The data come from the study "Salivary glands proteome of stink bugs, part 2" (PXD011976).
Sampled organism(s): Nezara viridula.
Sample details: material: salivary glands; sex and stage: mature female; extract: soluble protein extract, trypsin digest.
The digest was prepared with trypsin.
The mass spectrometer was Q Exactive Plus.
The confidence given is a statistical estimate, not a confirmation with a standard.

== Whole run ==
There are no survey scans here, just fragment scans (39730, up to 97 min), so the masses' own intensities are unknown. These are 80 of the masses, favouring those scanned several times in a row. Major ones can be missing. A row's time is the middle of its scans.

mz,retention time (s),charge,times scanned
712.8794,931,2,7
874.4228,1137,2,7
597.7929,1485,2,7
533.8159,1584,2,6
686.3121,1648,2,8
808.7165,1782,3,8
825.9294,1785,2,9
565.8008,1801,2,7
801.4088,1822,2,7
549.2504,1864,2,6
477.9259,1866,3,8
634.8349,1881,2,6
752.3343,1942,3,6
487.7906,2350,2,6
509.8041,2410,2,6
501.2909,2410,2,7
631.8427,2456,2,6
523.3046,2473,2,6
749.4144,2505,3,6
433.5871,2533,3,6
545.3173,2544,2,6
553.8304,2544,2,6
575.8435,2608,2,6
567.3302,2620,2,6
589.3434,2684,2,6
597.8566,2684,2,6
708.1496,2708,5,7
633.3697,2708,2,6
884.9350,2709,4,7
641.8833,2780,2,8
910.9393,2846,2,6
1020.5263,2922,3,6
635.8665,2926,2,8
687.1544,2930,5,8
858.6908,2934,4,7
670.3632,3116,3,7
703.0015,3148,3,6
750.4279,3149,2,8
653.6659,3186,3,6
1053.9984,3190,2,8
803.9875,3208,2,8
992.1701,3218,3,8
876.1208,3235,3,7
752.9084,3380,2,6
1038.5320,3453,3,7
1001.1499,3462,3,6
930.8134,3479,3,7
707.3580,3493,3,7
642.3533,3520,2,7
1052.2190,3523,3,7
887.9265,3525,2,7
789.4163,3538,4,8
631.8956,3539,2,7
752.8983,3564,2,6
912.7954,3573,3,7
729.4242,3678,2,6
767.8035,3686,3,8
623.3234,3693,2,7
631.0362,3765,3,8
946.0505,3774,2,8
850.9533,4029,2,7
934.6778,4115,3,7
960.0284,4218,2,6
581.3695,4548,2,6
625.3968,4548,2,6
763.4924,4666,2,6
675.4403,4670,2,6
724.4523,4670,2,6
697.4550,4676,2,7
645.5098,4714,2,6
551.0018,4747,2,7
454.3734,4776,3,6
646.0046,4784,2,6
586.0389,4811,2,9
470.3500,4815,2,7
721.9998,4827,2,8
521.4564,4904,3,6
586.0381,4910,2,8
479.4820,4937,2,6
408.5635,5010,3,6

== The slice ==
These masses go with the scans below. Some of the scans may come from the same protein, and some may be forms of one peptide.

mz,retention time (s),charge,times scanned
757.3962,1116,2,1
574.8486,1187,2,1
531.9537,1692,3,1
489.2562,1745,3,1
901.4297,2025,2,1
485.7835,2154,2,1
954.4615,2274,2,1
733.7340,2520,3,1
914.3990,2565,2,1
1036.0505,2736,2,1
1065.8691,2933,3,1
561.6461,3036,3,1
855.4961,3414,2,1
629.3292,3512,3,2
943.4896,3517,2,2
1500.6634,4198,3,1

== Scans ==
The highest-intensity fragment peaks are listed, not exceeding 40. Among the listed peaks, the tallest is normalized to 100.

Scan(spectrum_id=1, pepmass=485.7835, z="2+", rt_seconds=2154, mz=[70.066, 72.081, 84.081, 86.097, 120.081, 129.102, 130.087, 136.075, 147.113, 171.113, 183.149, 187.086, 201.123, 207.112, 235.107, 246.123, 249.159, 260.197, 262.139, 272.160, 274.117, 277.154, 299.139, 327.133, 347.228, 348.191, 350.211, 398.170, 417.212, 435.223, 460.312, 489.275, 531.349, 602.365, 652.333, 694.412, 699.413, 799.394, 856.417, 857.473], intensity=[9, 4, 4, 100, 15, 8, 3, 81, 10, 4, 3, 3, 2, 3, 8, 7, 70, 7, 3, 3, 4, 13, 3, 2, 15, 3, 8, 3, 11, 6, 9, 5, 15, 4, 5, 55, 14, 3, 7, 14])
Interpretation: LYYALSLK
Assignment confidence: high
Ion assignments: imm L/I = 86.097; imm Y = 136.075; a(2) = 249.159; y(6) = 694.412; y(5) = 531.349; y(3) = 347.228; y(7) = 857.473; b(2) = 277.154; y(1) = 147.113; y(4) = 460.312; YA internal = 235.107; y(1)-H2O = 129.102; y(2) = 260.197; YALS internal = 435.223; imm K-NH3 = 84.081; YAL internal = 348.191; y(1)-NH3 = 130.087; YYA internal = 398.170; YA-CO internal = 207.112; ALS internal = 272.160; YY-CO internal = 299.139; YY internal = 327.133; LS internal = 201.123

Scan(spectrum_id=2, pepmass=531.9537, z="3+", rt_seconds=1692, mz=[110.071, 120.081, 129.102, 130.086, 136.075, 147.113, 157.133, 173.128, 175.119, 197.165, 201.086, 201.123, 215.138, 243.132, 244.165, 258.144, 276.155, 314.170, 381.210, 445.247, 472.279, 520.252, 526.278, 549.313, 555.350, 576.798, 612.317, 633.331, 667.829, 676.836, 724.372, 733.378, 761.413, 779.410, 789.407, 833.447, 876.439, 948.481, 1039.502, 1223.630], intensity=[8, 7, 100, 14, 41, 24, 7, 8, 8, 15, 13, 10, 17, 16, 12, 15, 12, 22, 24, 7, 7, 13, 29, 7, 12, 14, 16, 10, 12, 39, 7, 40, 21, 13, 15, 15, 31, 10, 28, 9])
Interpretation: KLEALYDSLREEK
Assignment confidence: high
Ion assignments: y(1)-H2O = 129.102; imm Y = 136.075; y(12)²⁺ = 733.378; y(11)²⁺ = 676.836; y(7) = 876.439; precursor-NH3³⁺ = 526.278; y(8) = 1039.502; y(1) = 147.113; y(6)²⁺ = 381.210; LEA internal = 314.170; y(6) = 761.413; LE-CO internal = 215.138; y(10)²⁺ = 612.317; LE internal = 243.132; y(2)-H2O = 258.144; y(9)²⁺ = 576.798; y(1)-NH3 = 130.086; EA internal = 201.086; y(8)²⁺ = 520.252; y(2) = 276.155; b(5) = 555.350; y(11)-H2O²⁺ = 667.829; SL internal = 201.123; y(10) = 1223.630; SL-CO internal = 173.128; b(12)²⁺ = 724.372

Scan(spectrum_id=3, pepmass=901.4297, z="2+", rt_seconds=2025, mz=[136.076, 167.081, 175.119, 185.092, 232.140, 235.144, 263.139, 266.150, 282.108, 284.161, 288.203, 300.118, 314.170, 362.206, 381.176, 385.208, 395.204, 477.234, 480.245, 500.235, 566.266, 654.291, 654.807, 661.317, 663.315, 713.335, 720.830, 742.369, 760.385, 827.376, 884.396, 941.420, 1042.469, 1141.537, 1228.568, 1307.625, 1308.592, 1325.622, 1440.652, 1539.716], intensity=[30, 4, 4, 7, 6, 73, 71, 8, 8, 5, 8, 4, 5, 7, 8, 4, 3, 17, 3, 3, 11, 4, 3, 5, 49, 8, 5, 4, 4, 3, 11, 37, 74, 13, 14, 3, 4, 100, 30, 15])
Interpretation: YVVDPSVTGGNFGNYGR
Assignment confidence: high
Ion assignments: y(13) = 1325.622; y(10) = 1042.469; a(2) = 235.144; b(2) = 263.139; y(13)²⁺ = 663.315; y(9) = 941.420; y(14) = 1440.652; imm Y = 136.076; b(4) = 477.234; y(15) = 1539.716; y(12) = 1228.568; y(11) = 1141.537; y(8) = 884.396; y(5) = 566.266; PSV-H2O internal = 266.150; y(6) = 713.335; DPS-H2O internal = 282.108; b(3) = 362.206; PS internal = 185.092; y(2) = 232.140; PSV internal = 284.161; VVD internal = 314.170; y(14)²⁺ = 720.830; b(6) = 661.317; PSVT internal = 385.208; DPS internal = 300.118; b(7)-H2O = 742.369; PS-H2O internal = 167.081; y(13)-NH3 = 1308.592; y(1) = 175.119; b(7) = 760.385; y(3) = 395.204; y(7) = 827.376; y(13)-NH3²⁺ = 654.807

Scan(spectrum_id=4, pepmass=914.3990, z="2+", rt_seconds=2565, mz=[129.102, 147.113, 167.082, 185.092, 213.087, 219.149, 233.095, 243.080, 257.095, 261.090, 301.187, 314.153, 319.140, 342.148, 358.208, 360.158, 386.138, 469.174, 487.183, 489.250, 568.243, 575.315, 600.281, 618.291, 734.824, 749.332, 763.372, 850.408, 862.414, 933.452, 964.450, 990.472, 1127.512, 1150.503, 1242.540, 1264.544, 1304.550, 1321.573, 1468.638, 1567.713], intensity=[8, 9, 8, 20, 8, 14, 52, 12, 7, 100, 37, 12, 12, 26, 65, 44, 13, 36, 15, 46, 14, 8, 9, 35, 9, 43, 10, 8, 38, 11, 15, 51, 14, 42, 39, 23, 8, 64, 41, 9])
Interpretation: C(pyrocam)IETVDYNSGMGEITR
Assignment confidence: medium
Ion assignments: y(11) = 1242.540; b(4)-H2O = 469.174; y(9) = 964.450; b(4) = 487.183; y(10) = 1127.512; b(5)-H2O = 568.243; b(3) = 386.138; y(7) = 763.372; y(8) = 850.408; y(5) = 575.315; b(2) = 257.095

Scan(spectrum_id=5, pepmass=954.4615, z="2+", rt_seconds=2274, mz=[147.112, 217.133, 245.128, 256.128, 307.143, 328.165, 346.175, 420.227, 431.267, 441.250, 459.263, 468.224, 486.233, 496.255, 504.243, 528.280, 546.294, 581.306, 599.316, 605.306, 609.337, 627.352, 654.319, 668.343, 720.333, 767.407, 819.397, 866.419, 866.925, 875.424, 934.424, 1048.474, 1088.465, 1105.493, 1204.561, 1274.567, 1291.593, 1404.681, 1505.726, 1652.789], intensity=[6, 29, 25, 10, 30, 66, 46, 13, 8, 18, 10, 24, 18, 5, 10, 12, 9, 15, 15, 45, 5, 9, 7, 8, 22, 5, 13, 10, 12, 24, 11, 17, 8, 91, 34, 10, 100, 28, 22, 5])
Interpretation: SAPFTISVGNDVDGQIC(cam)K
Assignment confidence: high
Ion assignments: y(12) = 1291.593; y(10) = 1105.493; PFT-H2O internal = 328.165; PFT internal = 346.175; y(5) = 605.306; y(11) = 1204.561; y(2) = 307.143; PF-CO internal = 217.133; y(13) = 1404.681; PF internal = 245.128; y(16)²⁺ = 875.424; y(14) = 1505.726; y(6) = 720.333; b(5)-H2O = 486.233; y(9) = 1048.474; b(6)-H2O = 599.316; y(3) = 420.227; y(7) = 819.397; y(16)-H2O²⁺ iso1 = 866.925; y(8) = 934.424; y(16)-H2O²⁺ = 866.419; y(12)-NH3 = 1274.567; b(5) = 504.243; b(3) = 256.128; PFTIS internal = 546.294; y(10)-NH3 = 1088.465; y(1) = 147.112; y(15) = 1652.789

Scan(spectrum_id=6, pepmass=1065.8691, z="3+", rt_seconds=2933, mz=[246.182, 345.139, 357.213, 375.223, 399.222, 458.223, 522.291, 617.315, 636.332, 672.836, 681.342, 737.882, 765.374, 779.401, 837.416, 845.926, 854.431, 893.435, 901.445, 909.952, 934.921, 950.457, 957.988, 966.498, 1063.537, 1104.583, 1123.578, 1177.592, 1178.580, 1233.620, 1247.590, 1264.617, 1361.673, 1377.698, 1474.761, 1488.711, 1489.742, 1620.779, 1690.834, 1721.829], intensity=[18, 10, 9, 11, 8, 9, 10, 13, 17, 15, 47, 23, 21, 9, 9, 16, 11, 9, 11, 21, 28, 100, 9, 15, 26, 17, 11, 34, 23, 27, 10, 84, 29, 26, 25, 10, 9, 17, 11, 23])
Interpretation: TPTVLQNHNVEQITDQLSNLGQENFEVK
Assignment confidence: high
Ion assignments: y(8) = 950.457; y(11) = 1264.617; b(12)²⁺ = 681.342; y(10) = 1177.592; b(12) = 1361.673; b(11) = 1233.620; y(9) = 1063.537; y(12) = 1377.698; b(13) = 1474.761; y(15) = 1721.829; b(13)²⁺ = 737.882; y(6) = 765.374; b(16)²⁺ = 909.952; y(2) = 246.182; b(10) = 1104.583; y(5) = 636.332; y(14) = 1620.779; b(15)²⁺ = 845.926; b(12)-NH3²⁺ = 672.836; b(17)²⁺ = 966.498; b(11)²⁺ = 617.315; y(3) = 375.223; b(15) = 1690.834; b(16)-NH3²⁺ = 901.445; b(20)²⁺ = 1123.578; y(11)-NH3 = 1247.590; y(13)-NH3 = 1488.711; y(4) = 522.291; TDQ internal = 345.139; y(7) = 893.435; QITD internal = 458.223; y(3)-H2O = 357.213; b(14)-H2O²⁺ = 779.401; b(15)-NH3²⁺ = 837.416; b(17)-NH3²⁺ = 957.988; b(4) = 399.222

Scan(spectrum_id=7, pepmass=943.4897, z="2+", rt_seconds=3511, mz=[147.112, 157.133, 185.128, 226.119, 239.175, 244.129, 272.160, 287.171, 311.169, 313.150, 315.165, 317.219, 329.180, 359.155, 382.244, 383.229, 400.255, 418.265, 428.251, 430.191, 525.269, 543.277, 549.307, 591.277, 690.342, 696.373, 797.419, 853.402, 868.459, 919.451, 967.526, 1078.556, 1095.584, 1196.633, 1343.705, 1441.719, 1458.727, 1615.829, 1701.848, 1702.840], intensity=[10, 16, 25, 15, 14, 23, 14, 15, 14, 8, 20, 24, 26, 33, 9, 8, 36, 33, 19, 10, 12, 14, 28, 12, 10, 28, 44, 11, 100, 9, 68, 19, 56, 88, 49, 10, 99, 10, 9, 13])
Interpretation: LASGVDFTQVATFMTGLK
Assignment confidence: high
Ion assignments: y(8) = 868.459; y(13) = 1458.727; y(11) = 1196.633; y(9) = 967.526; y(10) = 1095.584; y(12) = 1343.705; y(7) = 797.419; y(4)-H2O = 400.255; SGVD internal = 359.155; y(4) = 418.265; y(5) = 549.307; y(6) = 696.373; b(4) = 329.180; b(2) = 185.128; y(3) = 317.219; SGV internal = 244.129; ASGV internal = 315.165; y(10)-NH3 = 1078.556; b(5) = 428.251; a(2) = 157.133; SGV-H2O internal = 226.119; b(4)-H2O = 311.169; b(3) = 272.160; b(6) = 543.277; y(16) iso1 = 1702.840; b(6)-H2O = 525.269; y(1) = 147.112; b(7) = 690.342; y(16) = 1701.848; b(9) = 919.451

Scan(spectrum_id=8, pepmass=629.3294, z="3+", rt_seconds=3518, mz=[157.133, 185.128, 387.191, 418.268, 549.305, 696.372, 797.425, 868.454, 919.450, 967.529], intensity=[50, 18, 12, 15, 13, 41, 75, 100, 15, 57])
The same neutral mass as scan 7, in a different charge state and at about the same time. Recurring here: scan 7's b(2), b(9), y(4), y(5), y(6), y(7), y(8) and y(9).
Interpretation: LASGVDFTQVATFMTGLK
Assignment confidence: fairly high
Ion assignments: y(8) = 868.454; y(7) = 797.425; y(9) = 967.529; a(2) = 157.133; y(6) = 696.372; b(2) = 185.128; b(9) = 919.450; y(4) = 418.268; y(5) = 549.305

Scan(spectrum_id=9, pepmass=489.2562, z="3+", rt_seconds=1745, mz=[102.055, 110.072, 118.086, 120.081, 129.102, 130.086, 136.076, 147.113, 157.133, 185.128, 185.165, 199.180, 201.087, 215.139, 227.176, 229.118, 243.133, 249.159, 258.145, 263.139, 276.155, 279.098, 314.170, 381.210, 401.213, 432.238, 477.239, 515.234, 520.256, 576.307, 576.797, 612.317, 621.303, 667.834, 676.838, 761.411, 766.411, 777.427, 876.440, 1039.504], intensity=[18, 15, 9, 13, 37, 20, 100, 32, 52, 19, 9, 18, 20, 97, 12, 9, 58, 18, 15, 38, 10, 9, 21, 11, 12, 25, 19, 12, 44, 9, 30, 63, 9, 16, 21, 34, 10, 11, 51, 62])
Relative to scan 2, this peptide measures about 128.09 Da lighter. The peaks in common include that scan's y(6), y(6)²⁺, y(7), y(8), y(8)²⁺, y(9)²⁺, y(10)²⁺ and y(11)²⁺.
Interpretation: LEALYDSLREEK
Assignment confidence: high
Ion assignments: imm Y = 136.076; a(2) = 215.139; y(10)²⁺ = 612.317; y(8) = 1039.504; b(2) = 243.133; AL-CO internal = 157.133; y(7) = 876.440; y(8)²⁺ = 520.256; y(1)-H2O = 129.102; y(6) = 761.411; y(1) = 147.113; y(9)²⁺ = 576.797; y(11)²⁺ = 676.838; b(3) = 314.170; EA internal = 201.087; y(1)-NH3 = 130.086; AL internal = 185.128; imm E = 102.055; y(11)-H2O²⁺ = 667.834; y(2)-H2O = 258.145; y(6)²⁺ = 381.210; y(2) = 276.155; YD internal = 279.098

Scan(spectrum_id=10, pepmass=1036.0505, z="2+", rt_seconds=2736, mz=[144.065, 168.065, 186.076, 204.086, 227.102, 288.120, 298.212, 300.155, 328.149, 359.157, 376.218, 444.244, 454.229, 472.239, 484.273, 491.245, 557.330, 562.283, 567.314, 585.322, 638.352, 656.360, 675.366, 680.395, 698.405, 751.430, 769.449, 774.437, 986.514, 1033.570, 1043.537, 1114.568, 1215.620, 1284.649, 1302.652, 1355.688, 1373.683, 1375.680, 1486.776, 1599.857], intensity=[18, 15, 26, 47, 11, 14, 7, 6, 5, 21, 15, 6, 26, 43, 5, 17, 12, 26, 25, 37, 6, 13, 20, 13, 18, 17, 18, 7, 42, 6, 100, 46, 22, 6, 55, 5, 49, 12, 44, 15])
Interpretation: TADALILASTAGPDVLADTQK
Assignment confidence: high
Ion assignments: y(10) = 1043.537; y(13) = 1302.652; y(14) = 1373.683; y(11) = 1114.568; y(15) = 1486.776; b(5) = 472.239; y(9) = 986.514; b(6) = 585.322; y(5) = 562.283; b(5)-H2O = 454.229; b(6)-H2O = 567.314; y(12) = 1215.620; b(4) = 359.157; y(6) = 675.366; b(7) = 698.405; b(8) = 769.449; y(4) = 491.245; b(8)-H2O = 751.430; y(3) = 376.218; y(16) = 1599.857; b(3) = 288.120; b(7)-H2O = 680.395; a(6) = 557.330; y(7) = 774.437; ALI internal = 298.212; DAL internal = 300.155; a(5) = 444.244; y(13)-H2O = 1284.649; y(14)-H2O = 1355.688

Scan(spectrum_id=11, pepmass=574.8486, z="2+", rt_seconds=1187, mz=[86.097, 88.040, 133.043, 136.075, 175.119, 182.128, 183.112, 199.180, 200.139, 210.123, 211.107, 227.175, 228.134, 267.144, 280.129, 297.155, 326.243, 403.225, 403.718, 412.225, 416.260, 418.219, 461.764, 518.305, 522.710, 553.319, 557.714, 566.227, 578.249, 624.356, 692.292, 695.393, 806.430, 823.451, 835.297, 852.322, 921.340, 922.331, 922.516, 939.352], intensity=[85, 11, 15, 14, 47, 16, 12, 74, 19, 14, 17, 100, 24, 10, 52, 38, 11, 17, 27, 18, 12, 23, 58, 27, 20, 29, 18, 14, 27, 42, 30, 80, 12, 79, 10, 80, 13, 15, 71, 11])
Interpretation: ILVQAAHQLR
Assignment confidence: high
Ion assignments: b(2) = 227.175; imm L/I = 86.097; y(6) = 695.393; y(7) = 823.451; a(2) = 199.180; y(8) = 922.516; y(8)²⁺ = 461.764; y(1) = 175.119; y(5) = 624.356; y(4) = 553.319; y(7)-NH3²⁺ = 403.718; y(9)²⁺ = 518.305; VQ internal = 228.134; VQ-CO internal = 200.139; y(7)²⁺ = 412.225; y(3) = 416.260; y(7)-NH3 = 806.430; b(3) = 326.243

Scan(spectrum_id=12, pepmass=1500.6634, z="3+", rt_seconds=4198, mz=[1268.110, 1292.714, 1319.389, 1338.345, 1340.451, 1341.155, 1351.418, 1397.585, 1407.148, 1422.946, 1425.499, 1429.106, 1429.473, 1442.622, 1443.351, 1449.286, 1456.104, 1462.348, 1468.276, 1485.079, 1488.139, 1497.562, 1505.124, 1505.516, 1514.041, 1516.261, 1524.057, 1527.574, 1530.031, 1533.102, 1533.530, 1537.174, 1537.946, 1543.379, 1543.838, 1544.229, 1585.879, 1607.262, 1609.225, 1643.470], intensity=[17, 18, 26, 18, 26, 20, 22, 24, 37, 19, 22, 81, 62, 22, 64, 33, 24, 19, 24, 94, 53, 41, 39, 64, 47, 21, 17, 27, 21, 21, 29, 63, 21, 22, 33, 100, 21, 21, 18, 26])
Interpretation: no confident match

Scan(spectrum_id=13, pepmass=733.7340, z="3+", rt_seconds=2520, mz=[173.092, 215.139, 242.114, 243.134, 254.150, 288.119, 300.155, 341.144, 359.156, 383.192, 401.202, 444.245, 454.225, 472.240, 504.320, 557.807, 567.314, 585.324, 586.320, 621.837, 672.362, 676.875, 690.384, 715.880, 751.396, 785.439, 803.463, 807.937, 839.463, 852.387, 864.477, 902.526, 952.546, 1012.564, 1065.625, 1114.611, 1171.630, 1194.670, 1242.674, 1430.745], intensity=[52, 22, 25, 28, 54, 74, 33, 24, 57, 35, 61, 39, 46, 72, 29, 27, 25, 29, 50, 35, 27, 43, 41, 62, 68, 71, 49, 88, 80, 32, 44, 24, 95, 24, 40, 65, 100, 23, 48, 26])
Compared with scan 10, this peptide measures about 128.09 Da heavier. Recurring here: scan 10's b(3), b(4), b(5) and b(6). Moved by the same mass: that scan's y(5) to 690.384 (y(6) here), y(6) to 803.463 (y(7) here), y(7) to 902.526 (y(8) here), y(9) to 1114.611 (y(10) here), y(10) to 1171.630 (y(11) here).
Interpretation: TADALILASTAGPDVLADTQKK
Assignment confidence: high
Ion assignments: y(11) = 1171.630; y(16)²⁺ = 807.937; b(3) = 288.119; b(5) = 472.240; y(15)²⁺ = 751.396; y(10) = 1114.611; y(14)²⁺ = 715.880; LADT internal = 401.202; b(4) = 359.156; b(2) = 173.092; y(11)²⁺ = 586.320; y(7) = 803.463; y(12) = 1242.674; b(5)-H2O = 454.225; y(17)²⁺ = 864.477; y(6) = 690.384; a(5) = 444.245; y(12)²⁺ = 621.837; DAL internal = 300.155; b(6) = 585.324; y(10)²⁺ = 557.807; y(13)²⁺ = 672.362; y(14) = 1430.745; b(6)-H2O = 567.314; b(4)-H2O = 341.144; y(8) = 902.526

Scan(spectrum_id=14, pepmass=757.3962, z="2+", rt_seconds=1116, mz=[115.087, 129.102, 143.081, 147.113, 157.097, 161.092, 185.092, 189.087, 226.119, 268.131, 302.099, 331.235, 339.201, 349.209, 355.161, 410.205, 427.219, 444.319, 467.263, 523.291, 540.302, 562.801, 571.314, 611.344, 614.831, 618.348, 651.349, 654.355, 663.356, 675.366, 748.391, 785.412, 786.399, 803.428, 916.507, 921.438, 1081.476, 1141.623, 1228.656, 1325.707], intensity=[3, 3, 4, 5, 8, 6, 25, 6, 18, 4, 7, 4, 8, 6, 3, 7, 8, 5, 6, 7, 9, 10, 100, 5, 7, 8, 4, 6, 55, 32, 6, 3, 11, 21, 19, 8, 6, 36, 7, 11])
Interpretation: STPSPQIQGPATTTK
Assignment confidence: high
Ion assignments: y(11)²⁺ = 571.314; y(13)²⁺ = 663.356; y(11) = 1141.623; y(7) = 675.366; PS internal = 185.092; y(8) = 803.428; y(9) = 916.507; PQ internal = 226.119; y(13) = 1325.707; y(8)-NH3 = 786.399; y(11)-NH3²⁺ = 562.801; PQI internal = 339.201; PS-CO internal = 157.097; y(6) = 618.348; y(12) = 1228.656; PSPQI internal = 523.291; PSPQ internal = 410.205; y(12)²⁺ = 614.831; b(2) = 189.087; y(13)-H2O²⁺ = 654.355; y(3) = 349.209; a(2) = 161.092; PQIQ internal = 467.263; precursor-H2O²⁺ = 748.391; y(1) = 147.113; PSPQIQ internal = 651.349; b(3)-H2O = 268.131; y(8)-H2O = 785.412; y(1)-H2O = 129.102; b(4)-H2O = 355.161

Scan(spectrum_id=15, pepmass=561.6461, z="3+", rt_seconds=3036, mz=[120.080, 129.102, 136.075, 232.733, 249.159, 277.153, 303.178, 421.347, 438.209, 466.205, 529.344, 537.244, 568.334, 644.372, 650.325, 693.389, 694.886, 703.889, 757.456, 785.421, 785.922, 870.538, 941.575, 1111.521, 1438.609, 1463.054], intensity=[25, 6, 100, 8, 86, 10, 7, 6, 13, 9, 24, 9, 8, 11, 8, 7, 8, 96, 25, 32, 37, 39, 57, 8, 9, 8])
Interpretation: LYGVDGHALIDLLQR
Assignment confidence: high
Ion assignments: imm Y = 136.075; y(13)²⁺ = 703.889; a(2) = 249.159; y(8) = 941.575; y(7) = 870.538; y(14)²⁺ iso1 = 785.922; y(14)²⁺ = 785.421; y(6) = 757.456; y(4) = 529.344; y(5) = 644.372; b(2) = 277.153; y(10)²⁺ = 568.334; y(13)-H2O²⁺ = 694.886; y(2) = 303.178

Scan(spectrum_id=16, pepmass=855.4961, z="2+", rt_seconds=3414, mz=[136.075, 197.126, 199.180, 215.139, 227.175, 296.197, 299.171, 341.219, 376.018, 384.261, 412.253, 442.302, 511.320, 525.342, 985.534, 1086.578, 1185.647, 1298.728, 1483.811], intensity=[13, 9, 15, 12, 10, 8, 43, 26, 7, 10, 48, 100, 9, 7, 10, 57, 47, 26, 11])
Interpretation: ILNALVTEDWLPVVK
Assignment confidence: high
Ion assignments: y(4) = 442.302; y(9) = 1086.578; b(4) = 412.253; y(10) = 1185.647; LNA internal = 299.171; y(11) = 1298.728; b(3) = 341.219; a(2) = 199.180; y(13) = 1483.811; b(2) = 227.175; y(8) = 985.534; a(4) = 384.261; PV internal = 197.126; PVV internal = 296.197; b(5) = 525.342

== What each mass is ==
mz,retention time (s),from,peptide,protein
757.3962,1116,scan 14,STPSPQIQGPATTTK,Protein transport protein Sec31A (A0A9P0HEH4)
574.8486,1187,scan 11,ILVQAAHQLR,Protein transport protein Sec31A (A0A9P0HEH4)
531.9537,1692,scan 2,KLEALYDSLREEK,Protein transport protein Sec31A (A0A9P0HEH4)
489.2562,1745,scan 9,LEALYDSLREEK,Protein transport protein Sec31A (A0A9P0HEH4)
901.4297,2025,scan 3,YVVDPSVTGGNFGNYGR,Protein transport protein Sec31A (A0A9P0HEH4)
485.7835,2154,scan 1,LYYALSLK,Protein transport protein Sec31A (A0A9P0HEH4)
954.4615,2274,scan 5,SAPFTISVGNDVDGQIC(cam)K,Protein transport protein Sec31A (A0A9P0HEH4)
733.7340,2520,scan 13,TADALILASTAGPDVLADTQKK,Protein transport protein Sec31A (A0A9P0HEH4)
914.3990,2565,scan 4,C(pyrocam)IETVDYNSGMGEITR (uncertain),"Protein transport protein Sec31A (A0A9P0HEH4), if the peptide is right"
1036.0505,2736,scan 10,TADALILASTAGPDVLADTQK,Protein transport protein Sec31A (A0A9P0HEH4)
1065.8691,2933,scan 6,TPTVLQNHNVEQITDQLSNLGQENFEVK,Protein transport protein Sec31A (A0A9P0HEH4)
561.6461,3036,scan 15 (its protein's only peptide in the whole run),LYGVDGHALIDLLQR,Nicotinate phosphoribosyltransferase (A0A9P0HD69) (rests on one peptide)
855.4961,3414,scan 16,ILNALVTEDWLPVVK,Protein transport protein Sec31A (A0A9P0HEH4)
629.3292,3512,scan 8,LASGVDFTQVATFMTGLK,Protein transport protein Sec31A (A0A9P0HEH4)
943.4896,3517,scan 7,LASGVDFTQVATFMTGLK,Protein transport protein Sec31A (A0A9P0HEH4)
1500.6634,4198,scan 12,unlabelled,-

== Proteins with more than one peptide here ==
- Scans 1, 2, 3, 5, 6, 7, 8, 9, 10, 11, 13, 14 and 16: 12 peptides of Protein transport protein Sec31A (NEZAVI_LOCUS9602, A0A9P0HEH4). These scans cover residues 420-447, 477-494, 514-535, 547-561, 700-707, 829-843, 845-861, 1228-1240 and 1271-1298 of its 1300 residues. Scan 4 may belong here too.